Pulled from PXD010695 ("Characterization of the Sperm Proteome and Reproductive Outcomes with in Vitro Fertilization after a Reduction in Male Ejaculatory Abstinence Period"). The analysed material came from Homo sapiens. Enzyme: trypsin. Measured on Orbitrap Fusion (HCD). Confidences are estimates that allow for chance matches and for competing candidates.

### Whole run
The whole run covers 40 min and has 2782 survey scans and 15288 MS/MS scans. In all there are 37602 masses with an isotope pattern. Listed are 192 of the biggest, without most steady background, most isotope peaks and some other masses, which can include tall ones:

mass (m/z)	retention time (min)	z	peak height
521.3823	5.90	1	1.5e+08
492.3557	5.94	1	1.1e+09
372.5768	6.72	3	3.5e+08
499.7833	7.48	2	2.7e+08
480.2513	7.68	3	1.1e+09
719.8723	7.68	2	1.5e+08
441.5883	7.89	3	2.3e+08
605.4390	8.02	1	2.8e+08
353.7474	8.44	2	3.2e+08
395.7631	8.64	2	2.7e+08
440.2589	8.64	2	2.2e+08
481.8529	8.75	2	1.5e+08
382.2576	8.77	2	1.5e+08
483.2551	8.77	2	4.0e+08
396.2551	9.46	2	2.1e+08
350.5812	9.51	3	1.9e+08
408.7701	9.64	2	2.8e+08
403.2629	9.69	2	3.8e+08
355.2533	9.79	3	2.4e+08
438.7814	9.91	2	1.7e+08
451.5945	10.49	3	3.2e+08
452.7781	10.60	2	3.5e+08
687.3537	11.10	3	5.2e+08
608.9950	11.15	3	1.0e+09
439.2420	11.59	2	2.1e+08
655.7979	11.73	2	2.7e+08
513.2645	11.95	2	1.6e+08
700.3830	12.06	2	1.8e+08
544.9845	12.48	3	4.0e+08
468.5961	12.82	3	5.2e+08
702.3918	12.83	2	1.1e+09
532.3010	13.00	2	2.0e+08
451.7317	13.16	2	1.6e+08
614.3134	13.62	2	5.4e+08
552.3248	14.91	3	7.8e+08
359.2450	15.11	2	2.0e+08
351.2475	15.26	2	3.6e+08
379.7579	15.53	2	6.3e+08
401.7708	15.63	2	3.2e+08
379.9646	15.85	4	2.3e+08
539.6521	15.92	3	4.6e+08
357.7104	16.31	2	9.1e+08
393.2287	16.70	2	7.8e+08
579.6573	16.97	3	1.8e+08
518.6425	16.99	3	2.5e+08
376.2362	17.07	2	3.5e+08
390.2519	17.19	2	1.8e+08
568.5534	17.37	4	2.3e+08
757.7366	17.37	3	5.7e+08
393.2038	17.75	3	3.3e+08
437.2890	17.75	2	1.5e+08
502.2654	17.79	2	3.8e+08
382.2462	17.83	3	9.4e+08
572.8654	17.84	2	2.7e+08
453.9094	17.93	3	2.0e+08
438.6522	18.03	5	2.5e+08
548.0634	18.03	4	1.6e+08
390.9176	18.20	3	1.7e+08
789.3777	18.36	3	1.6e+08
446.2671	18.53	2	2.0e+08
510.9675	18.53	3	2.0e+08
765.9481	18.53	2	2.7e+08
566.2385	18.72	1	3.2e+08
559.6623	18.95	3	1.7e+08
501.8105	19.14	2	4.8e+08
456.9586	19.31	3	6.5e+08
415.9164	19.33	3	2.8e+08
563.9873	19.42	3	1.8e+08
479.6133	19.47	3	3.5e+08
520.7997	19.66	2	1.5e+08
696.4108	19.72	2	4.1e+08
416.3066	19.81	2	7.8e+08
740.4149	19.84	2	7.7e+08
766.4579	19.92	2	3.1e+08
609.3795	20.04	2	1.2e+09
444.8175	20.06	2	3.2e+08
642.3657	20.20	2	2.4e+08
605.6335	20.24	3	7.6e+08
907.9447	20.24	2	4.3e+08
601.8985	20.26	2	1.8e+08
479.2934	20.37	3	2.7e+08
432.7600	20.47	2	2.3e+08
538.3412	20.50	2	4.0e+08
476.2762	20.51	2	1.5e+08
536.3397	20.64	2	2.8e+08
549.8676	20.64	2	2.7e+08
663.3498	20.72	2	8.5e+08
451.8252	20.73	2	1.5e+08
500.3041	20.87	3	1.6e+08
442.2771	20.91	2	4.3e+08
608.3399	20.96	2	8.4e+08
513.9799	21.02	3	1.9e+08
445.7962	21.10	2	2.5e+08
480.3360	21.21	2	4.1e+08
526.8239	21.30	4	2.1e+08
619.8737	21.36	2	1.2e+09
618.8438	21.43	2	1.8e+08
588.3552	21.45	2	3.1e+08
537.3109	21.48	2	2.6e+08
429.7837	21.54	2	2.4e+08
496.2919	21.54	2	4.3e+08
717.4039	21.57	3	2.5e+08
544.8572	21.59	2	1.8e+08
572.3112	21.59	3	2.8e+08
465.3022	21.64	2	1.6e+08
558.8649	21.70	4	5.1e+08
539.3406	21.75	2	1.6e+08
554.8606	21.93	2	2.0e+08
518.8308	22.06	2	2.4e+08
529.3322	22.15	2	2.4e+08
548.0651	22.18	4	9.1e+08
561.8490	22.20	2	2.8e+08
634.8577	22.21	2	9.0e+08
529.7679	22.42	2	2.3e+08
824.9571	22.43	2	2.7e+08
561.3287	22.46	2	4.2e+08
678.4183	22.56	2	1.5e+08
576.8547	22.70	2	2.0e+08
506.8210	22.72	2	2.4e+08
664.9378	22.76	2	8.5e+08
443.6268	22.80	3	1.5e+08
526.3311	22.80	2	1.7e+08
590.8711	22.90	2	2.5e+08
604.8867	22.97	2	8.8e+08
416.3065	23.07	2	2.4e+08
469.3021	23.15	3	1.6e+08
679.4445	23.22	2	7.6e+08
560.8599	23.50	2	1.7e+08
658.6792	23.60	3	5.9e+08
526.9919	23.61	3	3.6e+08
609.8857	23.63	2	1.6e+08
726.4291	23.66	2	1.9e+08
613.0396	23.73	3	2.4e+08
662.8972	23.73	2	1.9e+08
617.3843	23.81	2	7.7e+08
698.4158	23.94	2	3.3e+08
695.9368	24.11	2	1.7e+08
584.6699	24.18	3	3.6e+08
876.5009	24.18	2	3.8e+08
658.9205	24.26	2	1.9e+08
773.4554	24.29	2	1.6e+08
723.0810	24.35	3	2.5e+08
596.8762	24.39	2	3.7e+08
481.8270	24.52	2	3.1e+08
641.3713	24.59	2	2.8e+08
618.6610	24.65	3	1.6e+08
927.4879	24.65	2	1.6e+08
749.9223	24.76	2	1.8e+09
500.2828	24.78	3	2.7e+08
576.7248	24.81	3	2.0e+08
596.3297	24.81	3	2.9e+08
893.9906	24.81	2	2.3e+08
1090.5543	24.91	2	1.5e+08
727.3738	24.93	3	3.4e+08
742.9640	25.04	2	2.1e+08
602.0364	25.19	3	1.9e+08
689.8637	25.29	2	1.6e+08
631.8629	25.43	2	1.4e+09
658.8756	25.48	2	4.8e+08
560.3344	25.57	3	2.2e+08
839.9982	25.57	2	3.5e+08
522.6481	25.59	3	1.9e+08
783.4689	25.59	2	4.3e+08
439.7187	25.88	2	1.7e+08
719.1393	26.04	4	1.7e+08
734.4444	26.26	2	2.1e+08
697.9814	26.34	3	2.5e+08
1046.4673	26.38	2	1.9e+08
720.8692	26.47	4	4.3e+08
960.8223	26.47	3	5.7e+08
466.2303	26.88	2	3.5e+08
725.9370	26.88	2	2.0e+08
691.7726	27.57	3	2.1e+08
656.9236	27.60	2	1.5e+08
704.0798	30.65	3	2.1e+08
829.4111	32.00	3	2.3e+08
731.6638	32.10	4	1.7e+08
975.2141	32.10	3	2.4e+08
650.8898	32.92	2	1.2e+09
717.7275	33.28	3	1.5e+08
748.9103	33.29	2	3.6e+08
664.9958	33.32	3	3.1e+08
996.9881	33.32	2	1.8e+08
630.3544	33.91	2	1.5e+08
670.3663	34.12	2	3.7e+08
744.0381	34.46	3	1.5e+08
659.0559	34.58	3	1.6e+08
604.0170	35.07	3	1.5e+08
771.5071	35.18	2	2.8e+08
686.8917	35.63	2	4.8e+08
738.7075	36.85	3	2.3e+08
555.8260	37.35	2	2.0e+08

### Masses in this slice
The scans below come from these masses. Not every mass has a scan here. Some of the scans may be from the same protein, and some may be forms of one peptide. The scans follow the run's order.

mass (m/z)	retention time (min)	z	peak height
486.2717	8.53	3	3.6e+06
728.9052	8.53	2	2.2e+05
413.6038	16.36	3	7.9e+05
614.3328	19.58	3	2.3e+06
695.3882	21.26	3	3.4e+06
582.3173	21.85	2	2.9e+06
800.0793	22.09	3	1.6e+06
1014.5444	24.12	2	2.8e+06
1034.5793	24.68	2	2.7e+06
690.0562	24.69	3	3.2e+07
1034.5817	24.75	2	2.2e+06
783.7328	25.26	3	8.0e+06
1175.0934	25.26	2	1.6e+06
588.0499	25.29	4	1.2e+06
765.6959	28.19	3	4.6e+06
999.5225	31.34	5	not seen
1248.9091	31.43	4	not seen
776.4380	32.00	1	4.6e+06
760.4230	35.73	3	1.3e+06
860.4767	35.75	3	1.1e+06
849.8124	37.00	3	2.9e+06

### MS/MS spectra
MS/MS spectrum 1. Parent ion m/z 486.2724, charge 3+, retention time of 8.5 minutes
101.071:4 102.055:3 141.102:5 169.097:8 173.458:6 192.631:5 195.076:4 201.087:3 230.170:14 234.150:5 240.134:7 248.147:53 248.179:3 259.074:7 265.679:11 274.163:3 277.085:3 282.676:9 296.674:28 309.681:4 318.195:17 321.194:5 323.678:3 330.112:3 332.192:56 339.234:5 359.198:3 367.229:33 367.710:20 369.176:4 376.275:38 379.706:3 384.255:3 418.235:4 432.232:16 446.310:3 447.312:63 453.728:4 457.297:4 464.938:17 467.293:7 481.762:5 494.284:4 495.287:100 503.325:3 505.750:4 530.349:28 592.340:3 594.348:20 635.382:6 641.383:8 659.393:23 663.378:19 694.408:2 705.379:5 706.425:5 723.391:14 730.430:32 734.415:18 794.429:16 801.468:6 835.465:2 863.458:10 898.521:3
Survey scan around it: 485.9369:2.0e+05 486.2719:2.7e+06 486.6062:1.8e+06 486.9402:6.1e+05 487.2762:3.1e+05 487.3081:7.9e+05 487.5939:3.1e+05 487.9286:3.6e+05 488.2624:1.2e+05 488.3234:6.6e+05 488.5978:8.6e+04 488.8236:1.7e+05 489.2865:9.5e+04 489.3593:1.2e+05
Peak annotations: 376.275 is y1; 447.312 is y2; 594.348 is y3; 723.391 is y4; 794.429 is y5; 481.762 is y7^2; 367.229 is b1; 495.287 is b2; 248.147 is b2^2; 592.340 is b3; 296.674 is b3^2; 663.378 is b4; 332.192 is b4^2; 734.415 is b5; 367.710 is b5^2; 863.458 is b6; 432.232 is b6^2; 505.750 is b7^2; 530.349 is y3-CH4SO; 659.393 is y4-CH4SO; 705.379 is y4-H2O; 730.430 is y5-CH4SO; 801.468 is y6-CH4SO; 898.521 is y7-CH4SO; 323.678 is b4-NH3^2; 359.198 is b5-NH3^2; 339.234 is a1; 467.293 is a2; 635.382 is a4; 835.465 is a6; 464.938 is precursor-CH4SO^3; 141.102 is internal PA-CO; 169.097 is internal PA; 201.087 is internal AE; 240.134 is internal PAA; 259.074 is internal EM(ox)-H2O; 277.085 is internal EM(ox); 369.176 is internal PAAE; 101.071 is imm Q; 102.055 is imm E; 230.170 is intact tag
Best hit: (tmt)-HQPAAEM(ox)AK(tmt) (confidence 99%)

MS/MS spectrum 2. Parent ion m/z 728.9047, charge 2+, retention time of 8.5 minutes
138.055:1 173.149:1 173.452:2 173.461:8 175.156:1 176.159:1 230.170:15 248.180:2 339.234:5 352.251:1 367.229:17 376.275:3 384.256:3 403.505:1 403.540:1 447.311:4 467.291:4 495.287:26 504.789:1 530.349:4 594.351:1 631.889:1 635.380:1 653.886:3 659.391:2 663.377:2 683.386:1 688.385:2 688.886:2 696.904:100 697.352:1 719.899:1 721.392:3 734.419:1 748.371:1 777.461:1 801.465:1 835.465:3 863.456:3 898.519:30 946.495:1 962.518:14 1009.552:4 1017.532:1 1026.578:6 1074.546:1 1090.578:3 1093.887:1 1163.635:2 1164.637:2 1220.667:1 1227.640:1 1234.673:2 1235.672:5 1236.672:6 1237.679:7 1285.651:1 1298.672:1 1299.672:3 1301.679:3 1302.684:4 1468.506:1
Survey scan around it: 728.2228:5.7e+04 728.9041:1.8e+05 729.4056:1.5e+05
The same neutral mass as scan 1, in a different charge state and at about the same time. Shared peaks include that scan's b1, b2, b4, b5, b6, y1, y2 and y3.
Peak annotations: 376.275 is y1; 447.311 is y2; 594.351 is y3; 962.518 is y7; 1090.578 is y8; 367.229 is b1; 495.287 is b2; 663.377 is b4; 734.419 is b5; 863.456 is b6; 530.349 is y3-CH4SO; 659.391 is y4-CH4SO; 801.465 is y6-CH4SO; 898.519 is y7-CH4SO; 1026.578 is y8-CH4SO; 946.495 is b7-CH4SO; 1017.532 is b8-CH4SO; 339.234 is a1; 467.291 is a2; 635.380 is a4; 835.465 is a6; 696.904 is precursor-CH4SO^2; 719.899 is precursor-H2O^2; 230.170 is intact tag
Best hit: (tmt)-HQPAAEM(ox)AK(tmt) (confidence 99%)

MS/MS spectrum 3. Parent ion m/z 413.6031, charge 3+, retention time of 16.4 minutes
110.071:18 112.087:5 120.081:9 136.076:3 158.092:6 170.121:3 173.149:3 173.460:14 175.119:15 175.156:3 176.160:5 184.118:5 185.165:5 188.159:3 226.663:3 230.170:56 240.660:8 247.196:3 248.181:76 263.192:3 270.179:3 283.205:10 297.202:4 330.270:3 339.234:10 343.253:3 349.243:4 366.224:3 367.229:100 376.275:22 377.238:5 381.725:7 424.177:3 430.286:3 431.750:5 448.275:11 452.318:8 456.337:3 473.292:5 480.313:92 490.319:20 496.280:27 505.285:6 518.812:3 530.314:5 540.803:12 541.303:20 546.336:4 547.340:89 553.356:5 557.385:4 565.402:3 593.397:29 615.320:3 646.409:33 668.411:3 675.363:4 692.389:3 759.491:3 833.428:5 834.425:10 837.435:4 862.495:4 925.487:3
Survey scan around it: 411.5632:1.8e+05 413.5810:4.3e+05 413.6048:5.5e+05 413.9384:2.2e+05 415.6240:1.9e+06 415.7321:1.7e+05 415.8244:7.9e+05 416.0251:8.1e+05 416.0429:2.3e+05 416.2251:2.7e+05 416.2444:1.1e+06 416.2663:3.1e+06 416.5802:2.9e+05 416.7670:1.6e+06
Peak annotations: 376.275 is y1; 490.319 is y2; 547.340 is y3; 646.409 is y4; 759.491 is y5; 367.229 is b1; 184.118 is b1^2; 480.313 is b2; 240.660 is b2^2; 593.397 is b3; 297.202 is b3^2; 473.292 is y2-NH3; 530.314 is y3-NH3; 339.234 is a1; 452.318 is a2; 565.402 is a3; 270.179 is internal LVG; 110.071 is imm H; 230.170 is intact tag
Best hit: (tmt)-HILVGNK(tmt) (confidence 99%)

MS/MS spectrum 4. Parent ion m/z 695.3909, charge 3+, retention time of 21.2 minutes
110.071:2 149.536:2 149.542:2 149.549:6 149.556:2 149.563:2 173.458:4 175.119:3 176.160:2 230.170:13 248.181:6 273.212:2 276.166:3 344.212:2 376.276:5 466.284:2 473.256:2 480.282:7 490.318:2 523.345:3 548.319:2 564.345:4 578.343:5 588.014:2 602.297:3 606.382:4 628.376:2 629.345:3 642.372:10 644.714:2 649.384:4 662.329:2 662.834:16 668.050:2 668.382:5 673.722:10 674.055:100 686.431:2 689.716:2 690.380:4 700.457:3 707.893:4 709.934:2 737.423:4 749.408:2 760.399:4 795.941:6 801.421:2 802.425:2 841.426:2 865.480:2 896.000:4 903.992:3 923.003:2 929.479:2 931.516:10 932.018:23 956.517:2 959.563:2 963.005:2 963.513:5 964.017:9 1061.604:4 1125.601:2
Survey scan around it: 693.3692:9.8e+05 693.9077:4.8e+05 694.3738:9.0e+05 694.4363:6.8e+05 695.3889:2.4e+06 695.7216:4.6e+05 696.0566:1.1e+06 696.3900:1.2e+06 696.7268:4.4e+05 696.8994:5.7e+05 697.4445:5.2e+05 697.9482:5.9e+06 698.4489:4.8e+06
Peak annotations: 376.276 is y1; 523.345 is y2; 801.421 is y4; 929.479 is y5; 1125.601 is y7; 344.212 is b1; 473.256 is b2; 602.297 is b3; 959.563 is b4; 480.282 is b4^2; 578.343 is b6^2; 642.372 is b7^2; 707.893 is b8^2; 606.382 is y3-CH4SO; 737.423 is y4-CH4SO; 865.480 is y5-CH4SO; 1061.604 is y7-CH4SO; 674.055 is precursor-CH4SO^3; 689.716 is precursor-NH3^3; 230.170 is intact tag
Best hit: (tmt)-NEEK(tmt)PVQMM(ox)FK(tmt) (confidence 80%); else (tmt)-NEEK(tmt)PVQM(ox)MFK(tmt) (confidence 5%)

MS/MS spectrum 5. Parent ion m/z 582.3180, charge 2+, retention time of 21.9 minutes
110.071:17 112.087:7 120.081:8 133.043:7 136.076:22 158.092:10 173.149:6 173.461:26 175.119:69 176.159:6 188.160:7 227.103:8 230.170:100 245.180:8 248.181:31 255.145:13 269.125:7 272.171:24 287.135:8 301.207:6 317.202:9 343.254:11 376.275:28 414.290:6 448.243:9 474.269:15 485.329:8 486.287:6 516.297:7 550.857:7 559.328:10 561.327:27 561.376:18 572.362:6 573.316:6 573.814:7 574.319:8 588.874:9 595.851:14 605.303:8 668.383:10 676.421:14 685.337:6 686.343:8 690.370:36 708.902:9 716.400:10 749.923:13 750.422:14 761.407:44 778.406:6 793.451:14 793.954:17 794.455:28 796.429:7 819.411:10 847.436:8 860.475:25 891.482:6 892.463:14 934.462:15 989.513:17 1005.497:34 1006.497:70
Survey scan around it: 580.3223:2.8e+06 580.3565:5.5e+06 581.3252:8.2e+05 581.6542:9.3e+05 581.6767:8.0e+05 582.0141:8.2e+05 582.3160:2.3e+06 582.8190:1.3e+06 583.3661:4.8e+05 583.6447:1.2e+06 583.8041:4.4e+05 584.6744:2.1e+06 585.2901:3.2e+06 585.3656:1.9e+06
Peak annotations: 175.119 is y1; 474.269 is y4; 716.400 is y6; 847.436 is y7; 317.202 is b1; 448.243 is b2; 561.327 is b3; 690.370 is b4; 761.407 is b5; 860.475 is b6; 989.513 is b7; 158.092 is y1-NH3; 287.135 is y2-NH3; 573.316 is precursor-H2O^2; 112.087 is imm R-NH3; 230.170 is intact tag; 573.814 is precursor-H2O^2+i; 574.319 is precursor-H2O^2+2i
Best hit: (tmt)-SMLEAVER (confidence 99%)

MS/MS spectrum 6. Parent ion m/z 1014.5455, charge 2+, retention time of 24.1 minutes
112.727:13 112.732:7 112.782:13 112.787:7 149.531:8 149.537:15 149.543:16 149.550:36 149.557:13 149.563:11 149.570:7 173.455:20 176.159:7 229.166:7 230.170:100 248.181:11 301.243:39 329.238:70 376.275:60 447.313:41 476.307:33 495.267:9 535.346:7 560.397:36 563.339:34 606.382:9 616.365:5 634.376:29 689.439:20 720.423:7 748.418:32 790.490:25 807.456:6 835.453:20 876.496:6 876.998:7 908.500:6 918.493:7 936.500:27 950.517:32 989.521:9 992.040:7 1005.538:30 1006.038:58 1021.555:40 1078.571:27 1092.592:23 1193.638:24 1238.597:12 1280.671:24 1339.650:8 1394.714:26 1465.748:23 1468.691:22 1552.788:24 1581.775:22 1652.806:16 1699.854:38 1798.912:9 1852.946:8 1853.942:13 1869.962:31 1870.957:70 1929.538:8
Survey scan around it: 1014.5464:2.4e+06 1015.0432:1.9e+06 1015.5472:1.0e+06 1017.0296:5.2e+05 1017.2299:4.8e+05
Peak annotations: 376.275 is y1; 447.313 is y2; 560.397 is y3; 689.439 is y4; 790.490 is y5; 950.517 is y6; 1021.555 is y7; 1092.592 is y8; 1193.638 is y9; 1280.671 is y10; 1394.714 is y11; 1465.748 is y12; 1552.788 is y13; 1699.854 is y14; 329.238 is b1; 476.307 is b2; 563.339 is b3; 634.376 is b4; 748.418 is b5; 835.453 is b6; 936.500 is b7; 1078.571 is b9; 1238.597 is b10; 1339.650 is b11; 1468.691 is b12; 1581.775 is b13; 1652.806 is b14; 616.365 is b4-H2O; 918.493 is b7-H2O; 989.521 is b8-H2O; 301.243 is a1; 535.346 is a3; 606.382 is a4; 720.423 is a5; 807.456 is a6; 908.500 is a7; 1005.538 is precursor-H2O^2; 1006.038 is precursor-NH3^2; 230.170 is intact tag
Best hit: (tmt)-VFSANSTAAC(cam)TELAK(tmt) (confidence 99%)

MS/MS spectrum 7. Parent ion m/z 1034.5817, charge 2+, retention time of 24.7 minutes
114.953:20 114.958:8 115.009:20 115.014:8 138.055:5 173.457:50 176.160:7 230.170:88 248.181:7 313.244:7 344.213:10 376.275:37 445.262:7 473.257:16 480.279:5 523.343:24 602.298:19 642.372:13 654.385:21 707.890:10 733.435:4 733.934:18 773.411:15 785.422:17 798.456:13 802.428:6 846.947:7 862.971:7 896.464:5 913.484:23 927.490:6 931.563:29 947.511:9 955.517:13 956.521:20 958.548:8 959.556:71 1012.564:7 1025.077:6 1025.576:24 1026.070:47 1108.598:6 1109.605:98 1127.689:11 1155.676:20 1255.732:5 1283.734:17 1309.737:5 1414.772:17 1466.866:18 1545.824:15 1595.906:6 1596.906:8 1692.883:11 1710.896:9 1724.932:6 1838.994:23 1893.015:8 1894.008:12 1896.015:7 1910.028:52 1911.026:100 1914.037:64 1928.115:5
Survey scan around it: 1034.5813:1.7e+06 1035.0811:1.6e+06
Peak annotations: 376.275 is y1; 523.343 is y2; 654.385 is y3; 785.422 is y4; 913.484 is y5; 1109.605 is y7; 1466.866 is y8; 733.934 is y8^2; 1595.906 is y9; 798.456 is y9^2; 1724.932 is y10; 862.971 is y10^2; 344.213 is b1; 473.257 is b2; 602.298 is b3; 959.556 is b4; 1155.676 is b6; 1283.734 is b7; 642.372 is b7^2; 1414.772 is b8; 707.890 is b8^2; 1545.824 is b9; 773.411 is b9^2; 1692.883 is b10; 846.947 is b10^2; 896.464 is y5-NH3; 445.262 is a2; 931.563 is a4; 1127.689 is a6; 1255.732 is a7; 1025.576 is precursor-H2O^2; 1026.070 is precursor-NH3^2; 230.170 is intact tag; 1596.906 is y9+i
Best hit: (tmt)-NEEK(tmt)PVQMMFK(tmt) (confidence 99%)

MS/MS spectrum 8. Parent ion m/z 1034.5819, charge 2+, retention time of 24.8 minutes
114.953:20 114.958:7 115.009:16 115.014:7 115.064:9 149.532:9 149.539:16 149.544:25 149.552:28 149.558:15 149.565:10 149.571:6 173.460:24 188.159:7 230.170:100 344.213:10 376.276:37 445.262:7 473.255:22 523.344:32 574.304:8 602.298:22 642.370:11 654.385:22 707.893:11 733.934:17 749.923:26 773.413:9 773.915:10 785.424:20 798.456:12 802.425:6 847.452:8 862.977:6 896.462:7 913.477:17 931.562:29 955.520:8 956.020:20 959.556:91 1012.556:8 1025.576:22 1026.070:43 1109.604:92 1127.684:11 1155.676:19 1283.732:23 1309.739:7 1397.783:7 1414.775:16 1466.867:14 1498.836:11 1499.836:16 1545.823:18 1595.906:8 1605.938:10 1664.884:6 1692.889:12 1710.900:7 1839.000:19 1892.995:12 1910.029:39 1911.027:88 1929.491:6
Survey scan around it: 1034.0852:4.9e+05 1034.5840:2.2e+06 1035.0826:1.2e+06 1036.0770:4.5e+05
The same precursor as scan 7 and at about the same time. Recurring here: that scan's y4, y5, y7, y8, y8^2, y9, y9^2 and y10^2.
Peak annotations: 376.276 is y1; 523.344 is y2; 654.385 is y3; 785.424 is y4; 913.477 is y5; 1012.556 is y6; 1109.604 is y7; 1466.867 is y8; 733.934 is y8^2; 1595.906 is y9; 798.456 is y9^2; 862.977 is y10^2; 344.213 is b1; 473.255 is b2; 602.298 is b3; 959.556 is b4; 1155.676 is b6; 1283.732 is b7; 642.370 is b7^2; 1414.775 is b8; 707.893 is b8^2; 1545.823 is b9; 773.413 is b9^2; 1692.889 is b10; 896.462 is y5-NH3; 445.262 is a2; 574.304 is a3; 931.562 is a4; 1127.684 is a6; 1664.884 is a10; 1025.576 is precursor-H2O^2; 1026.070 is precursor-NH3^2; 230.170 is intact tag; 773.915 is b9^2+i
Best hit: (tmt)-NEEK(tmt)PVQMMFK(tmt) (confidence 99%)

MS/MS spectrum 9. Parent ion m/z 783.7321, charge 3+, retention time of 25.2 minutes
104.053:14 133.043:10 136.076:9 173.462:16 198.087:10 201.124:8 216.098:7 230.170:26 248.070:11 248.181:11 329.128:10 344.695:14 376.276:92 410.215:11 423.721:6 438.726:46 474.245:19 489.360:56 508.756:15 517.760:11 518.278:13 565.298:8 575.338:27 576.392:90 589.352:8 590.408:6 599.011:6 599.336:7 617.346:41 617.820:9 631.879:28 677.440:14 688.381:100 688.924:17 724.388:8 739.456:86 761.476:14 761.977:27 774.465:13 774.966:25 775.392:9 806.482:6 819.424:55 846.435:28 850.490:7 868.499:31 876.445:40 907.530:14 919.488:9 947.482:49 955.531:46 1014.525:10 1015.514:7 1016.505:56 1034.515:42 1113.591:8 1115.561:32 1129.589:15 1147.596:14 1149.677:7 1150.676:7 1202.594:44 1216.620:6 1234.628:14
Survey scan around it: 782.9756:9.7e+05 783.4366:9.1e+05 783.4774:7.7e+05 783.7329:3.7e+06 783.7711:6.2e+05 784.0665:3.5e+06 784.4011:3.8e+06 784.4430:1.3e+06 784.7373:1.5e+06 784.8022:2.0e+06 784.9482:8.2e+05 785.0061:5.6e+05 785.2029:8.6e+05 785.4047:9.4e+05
Peak annotations: 376.276 is y1; 489.360 is y2; 576.392 is y3; 739.456 is y4; 868.499 is y5; 955.531 is y6; 1115.561 is y7; 1202.594 is y8; 518.278 is b3; 617.346 is b4; 688.381 is b5; 819.424 is b6; 876.445 is b7; 947.482 is b8; 1034.515 is b9; 1147.596 is b10; 1234.628 is b11; 850.490 is y5-H2O; 599.336 is b4-H2O; 1016.505 is b9-H2O; 1129.589 is b10-H2O; 1216.620 is b11-H2O; 589.352 is a4; 919.488 is a8; 198.087 is internal GAS-H2O; 201.124 is internal SL; 216.098 is internal GAS; 248.070 is internal SC(cam); 104.053 is imm M; 133.043 is imm C(cam); 136.076 is imm Y; 230.170 is intact tag
Best hit: (tmt)-NSSVAMGASLSC(cam)SEYSLK(tmt) (confidence 99%)

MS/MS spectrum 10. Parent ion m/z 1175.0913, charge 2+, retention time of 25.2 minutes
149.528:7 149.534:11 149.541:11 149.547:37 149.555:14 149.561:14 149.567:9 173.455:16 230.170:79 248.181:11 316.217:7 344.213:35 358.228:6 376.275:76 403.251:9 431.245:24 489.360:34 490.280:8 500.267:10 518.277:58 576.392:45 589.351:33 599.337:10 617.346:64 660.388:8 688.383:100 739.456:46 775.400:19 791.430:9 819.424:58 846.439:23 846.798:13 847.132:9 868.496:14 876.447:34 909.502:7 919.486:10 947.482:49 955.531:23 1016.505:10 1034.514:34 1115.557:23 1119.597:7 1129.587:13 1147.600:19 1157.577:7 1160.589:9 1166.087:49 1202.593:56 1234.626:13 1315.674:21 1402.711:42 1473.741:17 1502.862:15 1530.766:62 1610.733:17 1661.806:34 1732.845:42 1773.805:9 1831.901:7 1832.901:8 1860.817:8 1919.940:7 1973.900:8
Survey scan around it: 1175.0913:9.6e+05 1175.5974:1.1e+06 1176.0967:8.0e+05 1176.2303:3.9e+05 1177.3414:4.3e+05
Same neutral mass as scan 9, in a different charge state and at about the same time. The peaks in common include scan 9's y1, y2, y3, y4, y5, y6, y7 and y8.
Peak annotations: 376.275 is y1; 489.360 is y2; 576.392 is y3; 739.456 is y4; 868.496 is y5; 955.531 is y6; 1115.557 is y7; 1202.593 is y8; 1315.674 is y9; 1402.711 is y10; 1473.741 is y11; 1530.766 is y12; 1661.806 is y13; 1732.845 is y14; 1831.901 is y15; 344.213 is b1; 431.245 is b2; 518.277 is b3; 617.346 is b4; 688.383 is b5; 819.424 is b6; 876.447 is b7; 947.482 is b8; 1034.514 is b9; 1147.600 is b10; 1234.626 is b11; 1610.733 is b14; 1773.805 is b15; 1860.817 is b16; 1973.900 is b17; 500.267 is b3-H2O; 599.337 is b4-H2O; 1016.505 is b9-H2O; 1129.587 is b10-H2O; 316.217 is a1; 403.251 is a2; 490.280 is a3; 589.351 is a4; 660.388 is a5; 791.430 is a6; 919.486 is a8; 1119.597 is a10; 1166.087 is precursor-H2O^2; 230.170 is intact tag; 1832.901 is y15+i
Best hit: (tmt)-NSSVAMGASLSC(cam)SEYSLK(tmt) (confidence 99%)

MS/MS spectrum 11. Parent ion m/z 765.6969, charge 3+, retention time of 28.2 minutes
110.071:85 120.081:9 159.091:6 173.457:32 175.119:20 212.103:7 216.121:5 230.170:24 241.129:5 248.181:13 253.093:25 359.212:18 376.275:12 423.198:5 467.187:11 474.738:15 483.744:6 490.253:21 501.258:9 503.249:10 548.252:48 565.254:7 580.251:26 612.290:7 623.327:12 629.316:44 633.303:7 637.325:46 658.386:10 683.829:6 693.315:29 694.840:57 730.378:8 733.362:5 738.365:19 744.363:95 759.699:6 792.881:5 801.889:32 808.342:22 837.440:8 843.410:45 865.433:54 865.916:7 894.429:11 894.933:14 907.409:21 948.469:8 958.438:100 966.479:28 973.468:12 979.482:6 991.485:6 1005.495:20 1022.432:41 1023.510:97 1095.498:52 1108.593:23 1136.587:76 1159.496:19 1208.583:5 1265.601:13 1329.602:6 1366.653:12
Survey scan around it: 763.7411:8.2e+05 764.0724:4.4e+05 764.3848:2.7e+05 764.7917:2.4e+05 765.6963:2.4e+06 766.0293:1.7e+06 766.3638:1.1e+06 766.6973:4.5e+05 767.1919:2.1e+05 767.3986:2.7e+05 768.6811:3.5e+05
Peak annotations: 175.119 is y1; 565.254 is y4; 693.315 is y5; 808.342 is y6; 907.409 is y7; 1022.432 is y8; 1159.496 is y9; 580.251 is y9^2; 1329.602 is y11; 359.212 is b1; 490.253 is b2; 637.325 is b3; 865.433 is b5; 966.479 is b6; 1023.510 is b7; 1136.587 is b8; 694.840 is b10^2; 801.889 is b12^2; 865.916 is b13^2; 894.429 is b14^2; 501.258 is y4-CH4SO; 629.316 is y5-CH4SO; 843.410 is y7-CH4SO; 958.438 is y8-CH4SO; 1095.498 is y9-CH4SO; 548.252 is y9-CH4SO^2; 1208.583 is y10-CH4SO; 1265.601 is y11-CH4SO; 1366.653 is y12-CH4SO; 948.469 is b6-H2O; 1005.495 is b7-H2O; 792.881 is b12-H2O^2; 837.440 is a5; 1108.593 is a8; 744.363 is precursor-CH4SO^3; 759.699 is precursor-H2O^3; 253.093 is internal HD; 423.198 is internal GLHD; 467.187 is internal HDVD; 110.071 is imm H; 120.081 is imm F; 159.091 is imm W; 230.170 is intact tag; 894.933 is b14^2+i
Best hit: (tmt)-EMFEVTGLHDVDQGWM(ox)R (confidence 99%)

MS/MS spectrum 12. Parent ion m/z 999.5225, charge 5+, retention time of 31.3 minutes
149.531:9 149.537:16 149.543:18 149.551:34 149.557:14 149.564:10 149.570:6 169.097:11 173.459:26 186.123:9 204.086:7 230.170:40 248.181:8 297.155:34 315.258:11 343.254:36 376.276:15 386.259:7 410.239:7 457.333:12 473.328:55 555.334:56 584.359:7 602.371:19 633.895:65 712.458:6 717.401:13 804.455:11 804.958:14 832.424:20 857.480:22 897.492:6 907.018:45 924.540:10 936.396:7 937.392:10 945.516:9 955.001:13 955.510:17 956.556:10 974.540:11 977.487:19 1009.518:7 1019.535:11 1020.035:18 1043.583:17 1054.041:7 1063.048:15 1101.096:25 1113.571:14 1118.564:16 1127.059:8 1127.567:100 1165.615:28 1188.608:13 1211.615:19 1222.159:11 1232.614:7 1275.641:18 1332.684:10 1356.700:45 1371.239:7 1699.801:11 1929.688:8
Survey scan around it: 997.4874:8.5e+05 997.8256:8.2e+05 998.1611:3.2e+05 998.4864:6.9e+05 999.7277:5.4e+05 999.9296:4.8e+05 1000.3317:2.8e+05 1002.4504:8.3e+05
Peak annotations: 376.276 is y1; 473.328 is y2; 602.371 is y3; 717.401 is y4; 832.424 is y5; 945.516 is y6; 1188.608 is y8; 1356.700 is y10; 857.480 is y11^2; 907.018 is y12^2; 956.556 is y13^2; 1043.583 is y15^2; 1101.096 is y16^2; 1165.615 is y17^2; 1222.159 is y18^2; 343.254 is b1; 555.334 is b3; 633.895 is b8^2; 804.455 is b11^2; 897.492 is b12^2; 955.001 is b13^2; 1019.535 is b14^2; 1063.048 is b15^2; 1127.567 is b16^2; 1211.615 is b18^2; 1275.641 is b19^2; 584.359 is y3-H2O; 1113.571 is y7-H2O; 1054.041 is b15-H2O^2; 1118.564 is b16-H2O^2; 315.258 is a1; 169.097 is internal PA; 297.155 is internal PAQ; 410.239 is internal PAQI; 457.333 is internal VK(tmt); 712.458 is internal PSAVK(tmt); 230.170 is intact tag; 804.958 is b11^2+i; 955.510 is b13^2+i; 1020.035 is b14^2+i
Best hit: (tmt)-IPDPSAVK(tmt)PEDWDESEPAQIEDSSVVK(tmt)PAGWLDDEPK(tmt) with an M+1 precursor (confidence 98%)

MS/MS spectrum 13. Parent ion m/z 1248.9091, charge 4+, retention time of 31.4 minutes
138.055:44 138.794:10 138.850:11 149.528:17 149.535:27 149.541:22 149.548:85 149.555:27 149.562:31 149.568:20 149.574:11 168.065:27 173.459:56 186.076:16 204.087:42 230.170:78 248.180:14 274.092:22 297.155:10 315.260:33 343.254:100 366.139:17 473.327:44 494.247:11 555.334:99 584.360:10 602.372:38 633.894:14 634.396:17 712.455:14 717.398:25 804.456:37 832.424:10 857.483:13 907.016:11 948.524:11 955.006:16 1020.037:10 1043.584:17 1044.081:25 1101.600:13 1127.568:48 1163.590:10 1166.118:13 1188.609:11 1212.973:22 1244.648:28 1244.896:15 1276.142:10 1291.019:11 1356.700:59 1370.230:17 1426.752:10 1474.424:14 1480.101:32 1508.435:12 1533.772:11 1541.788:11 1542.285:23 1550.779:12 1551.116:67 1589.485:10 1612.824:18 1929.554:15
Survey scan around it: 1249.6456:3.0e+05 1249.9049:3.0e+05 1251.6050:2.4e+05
Peak annotations: 473.327 is y2; 602.372 is y3; 717.398 is y4; 832.424 is y5; 1188.609 is y8; 1356.700 is y10; 857.483 is y11^2; 907.016 is y12^2; 1043.584 is y15^2; 1370.230 is y21^2; 1480.101 is y34^3; 1550.779 is y36^3; 343.254 is b1; 555.334 is b3; 633.894 is b8^2; 804.456 is b11^2; 955.006 is b13^2; 1127.568 is b16^2; 1212.973 is b27^3; 584.360 is y3-H2O; 315.260 is a1; 1244.648 is precursor-NH3^4; 297.155 is internal PAQ; 712.455 is internal PSAVK(tmt); 230.170 is intact tag; 634.396 is b8^2+i; 1044.081 is y15^2+i; 1244.896 is precursor-NH3^4+i
Best hit: (tmt)-IPDPSAVK(tmt)PEDWDESEPAQIEDSSVVK(tmt)PAGWLDDEPK(tmt) (confidence 90%)

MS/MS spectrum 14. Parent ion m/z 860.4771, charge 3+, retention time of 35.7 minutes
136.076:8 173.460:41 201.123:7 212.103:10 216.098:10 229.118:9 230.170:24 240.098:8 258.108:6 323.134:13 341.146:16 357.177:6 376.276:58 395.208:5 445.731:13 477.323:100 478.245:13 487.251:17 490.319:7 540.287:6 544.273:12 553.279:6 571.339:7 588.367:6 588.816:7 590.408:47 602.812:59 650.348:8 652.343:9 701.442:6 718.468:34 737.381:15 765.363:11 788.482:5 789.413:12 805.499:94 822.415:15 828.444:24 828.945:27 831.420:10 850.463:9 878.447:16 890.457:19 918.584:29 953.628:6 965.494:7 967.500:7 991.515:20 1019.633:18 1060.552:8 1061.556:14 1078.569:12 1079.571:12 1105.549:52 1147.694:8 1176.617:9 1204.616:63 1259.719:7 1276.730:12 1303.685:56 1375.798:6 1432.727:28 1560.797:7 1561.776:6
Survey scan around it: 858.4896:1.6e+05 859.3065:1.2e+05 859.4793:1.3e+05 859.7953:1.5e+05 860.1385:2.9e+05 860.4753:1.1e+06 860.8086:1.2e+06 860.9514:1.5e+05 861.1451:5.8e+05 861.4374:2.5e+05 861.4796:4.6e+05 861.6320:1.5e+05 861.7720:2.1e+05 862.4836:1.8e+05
Peak annotations: 376.276 is y1; 477.323 is y2; 590.408 is y3; 718.468 is y4; 805.499 is y5; 918.584 is y6; 1019.633 is y7; 1147.694 is y8; 1276.730 is y9; 1375.798 is y10; 571.339 is b3; 789.413 is b4; 890.457 is b5; 1105.549 is b7; 1204.616 is b8; 1303.685 is b9; 1432.727 is b10; 1560.797 is b11; 701.442 is y4-NH3; 1060.552 is y16-NH3^2; 1176.617 is a8; 201.123 is internal LS; 216.098 is internal TN; 229.118 is internal VE; 240.098 is internal EQ-H2O; 258.108 is internal EQ; 357.177 is internal VEQ; 230.170 is intact tag
Best hit: (tmt)-VNQW(diox)TTNVVEQTLSQLTK(tmt) (confidence 90%)

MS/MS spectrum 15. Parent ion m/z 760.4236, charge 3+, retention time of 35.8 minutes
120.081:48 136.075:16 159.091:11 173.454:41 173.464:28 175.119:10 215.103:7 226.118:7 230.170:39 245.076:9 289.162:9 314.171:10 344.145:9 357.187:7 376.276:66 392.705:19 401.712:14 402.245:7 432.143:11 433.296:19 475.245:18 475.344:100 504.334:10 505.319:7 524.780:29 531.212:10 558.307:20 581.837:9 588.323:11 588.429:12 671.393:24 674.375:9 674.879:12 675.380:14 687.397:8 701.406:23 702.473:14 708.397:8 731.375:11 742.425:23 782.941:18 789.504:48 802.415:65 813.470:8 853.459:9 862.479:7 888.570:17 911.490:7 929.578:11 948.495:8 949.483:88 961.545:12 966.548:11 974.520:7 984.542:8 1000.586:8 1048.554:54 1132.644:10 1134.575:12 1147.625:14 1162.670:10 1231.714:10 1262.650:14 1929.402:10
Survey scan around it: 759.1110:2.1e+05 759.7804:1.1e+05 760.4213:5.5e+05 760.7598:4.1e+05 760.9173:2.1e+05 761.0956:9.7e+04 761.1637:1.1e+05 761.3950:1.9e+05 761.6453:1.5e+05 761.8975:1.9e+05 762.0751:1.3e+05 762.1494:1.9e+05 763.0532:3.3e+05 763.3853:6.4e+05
Peak annotations: 376.276 is y1; 475.344 is y2; 588.429 is y3; 702.473 is y4; 789.504 is y5; 888.570 is y6; 1132.644 is y8; 1231.714 is y9; 731.375 is b5; 802.415 is b6; 949.483 is b7; 1048.554 is b8; 1147.625 is b9; 1262.650 is b10; 1000.586 is y7-NH3; 558.307 is y8-NH3^2; 215.103 is internal VD; 245.076 is internal DE; 314.171 is internal VVD; 344.145 is internal VDE; 120.081 is imm F; 230.170 is intact tag
Best hit: (tmt)-AAEETAFVVDEVSNIVK(tmt) (confidence 99%)

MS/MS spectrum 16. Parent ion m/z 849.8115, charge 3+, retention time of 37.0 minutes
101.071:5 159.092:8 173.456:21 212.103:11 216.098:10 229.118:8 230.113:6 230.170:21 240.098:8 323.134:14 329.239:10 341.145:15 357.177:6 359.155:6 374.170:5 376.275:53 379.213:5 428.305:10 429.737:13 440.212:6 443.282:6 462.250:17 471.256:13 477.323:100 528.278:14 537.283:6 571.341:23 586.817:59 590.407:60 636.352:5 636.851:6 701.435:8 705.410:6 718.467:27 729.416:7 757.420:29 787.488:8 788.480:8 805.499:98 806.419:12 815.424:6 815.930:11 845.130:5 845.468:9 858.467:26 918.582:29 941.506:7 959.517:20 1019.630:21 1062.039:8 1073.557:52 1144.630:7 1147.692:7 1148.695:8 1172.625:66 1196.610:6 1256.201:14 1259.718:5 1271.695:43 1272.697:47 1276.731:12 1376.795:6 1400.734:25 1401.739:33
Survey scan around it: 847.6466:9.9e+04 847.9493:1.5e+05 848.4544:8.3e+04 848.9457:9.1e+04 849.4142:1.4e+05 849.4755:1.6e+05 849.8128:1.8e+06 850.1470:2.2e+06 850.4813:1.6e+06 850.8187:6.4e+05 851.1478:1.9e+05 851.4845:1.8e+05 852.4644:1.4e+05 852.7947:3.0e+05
Relative to scan 14, the neutral mass is about 32.00 Da lighter. Shared peaks include that scan's y2, y3, y4, y5, y6, y7, y8 and y9. Shifted by that mass: that scan's b4 to 757.420, b5 to 858.467, b7 to 1073.557, b8 to 1172.625, b9 to 1271.695.
Peak annotations: 376.275 is y1; 477.323 is y2; 590.407 is y3; 718.467 is y4; 805.499 is y5; 918.582 is y6; 1019.630 is y7; 1147.692 is y8; 1276.731 is y9; 329.239 is b1; 443.282 is b2; 571.341 is b3; 757.420 is b4; 858.467 is b5; 959.517 is b6; 1073.557 is b7; 1172.625 is b8; 1271.695 is b9; 1400.734 is b10; 701.435 is y4-NH3; 787.488 is y5-H2O; 941.506 is b6-H2O; 1144.630 is a8; 212.103 is internal QT-H2O; 216.098 is internal TN; 229.118 is internal VE; 230.113 is internal QT; 341.145 is internal EQT-H2O; 357.177 is internal VEQ; 359.155 is internal EQT; 101.071 is imm Q; 159.092 is imm W; 230.170 is intact tag; 1148.695 is y8+i; 1272.697 is b9+i; 1401.739 is b10+i
Best hit: (tmt)-VNQWTTNVVEQTLSQLTK(tmt) (confidence 99%)

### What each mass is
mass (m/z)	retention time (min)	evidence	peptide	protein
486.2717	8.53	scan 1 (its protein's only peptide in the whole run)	(tmt)-HQPAAEM(ox)AK(tmt)	SPMIP9 (rests on one peptide)
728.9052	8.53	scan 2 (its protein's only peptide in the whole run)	(tmt)-HQPAAEM(ox)AK(tmt)	SPMIP9 (rests on one peptide)
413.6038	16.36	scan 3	(tmt)-HILVGNK(tmt)	OSBPL1A
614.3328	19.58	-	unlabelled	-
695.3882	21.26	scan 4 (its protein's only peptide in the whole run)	(tmt)-NEEK(tmt)PVQMM(ox)FK(tmt) (site uncertain)	SERPINB6 (rests on one peptide)
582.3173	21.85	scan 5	(tmt)-SMLEAVER	OSBPL1A
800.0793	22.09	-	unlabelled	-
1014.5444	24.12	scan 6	(tmt)-VFSANSTAAC(cam)TELAK(tmt)	PRPSAP1
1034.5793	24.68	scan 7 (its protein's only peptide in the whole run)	(tmt)-NEEK(tmt)PVQMMFK(tmt)	SERPINB6 (rests on one peptide)
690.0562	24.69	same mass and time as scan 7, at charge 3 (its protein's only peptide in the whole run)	(tmt)-NEEK(tmt)PVQMMFK(tmt)	SERPINB6 (rests on one peptide)
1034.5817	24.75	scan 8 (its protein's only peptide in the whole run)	(tmt)-NEEK(tmt)PVQMMFK(tmt)	SERPINB6 (rests on one peptide)
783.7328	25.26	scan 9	(tmt)-NSSVAMGASLSC(cam)SEYSLK(tmt)	CUTC
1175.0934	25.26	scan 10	(tmt)-NSSVAMGASLSC(cam)SEYSLK(tmt)	CUTC
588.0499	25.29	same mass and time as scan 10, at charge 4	(tmt)-NSSVAMGASLSC(cam)SEYSLK(tmt)	CUTC
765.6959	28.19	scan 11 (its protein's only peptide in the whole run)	(tmt)-EMFEVTGLHDVDQGWM(ox)R	CHID1 (rests on one peptide)
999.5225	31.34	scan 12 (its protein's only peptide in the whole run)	(tmt)-IPDPSAVK(tmt)PEDWDESEPAQIEDSSVVK(tmt)PAGWLDDEPK(tmt) with an M+1 precursor	CLGN (rests on one peptide)
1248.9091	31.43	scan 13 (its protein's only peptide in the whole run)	(tmt)-IPDPSAVK(tmt)PEDWDESEPAQIEDSSVVK(tmt)PAGWLDDEPK(tmt)	CLGN (rests on one peptide)
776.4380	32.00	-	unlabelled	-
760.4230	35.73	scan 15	(tmt)-AAEETAFVVDEVSNIVK(tmt)	DYNLT1
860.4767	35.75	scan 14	(tmt)-VNQW(diox)TTNVVEQTLSQLTK(tmt)	DYNLT1
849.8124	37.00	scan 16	(tmt)-VNQWTTNVVEQTLSQLTK(tmt)	DYNLT1

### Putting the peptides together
- Scans 3 and 5: 2 peptides of Oxysterol-binding protein-related protein 1 (OSBPL1A, Q9BXW6). These scans cover residues 128-135 and 223-229 of its 950 residues.
- Scans 14, 15 and 16: 2 peptides of Dynein light chain Tctex-type 1 (DYNLT1, P63172). These scans cover residues 6-22 and 39-56 of its 113 residues.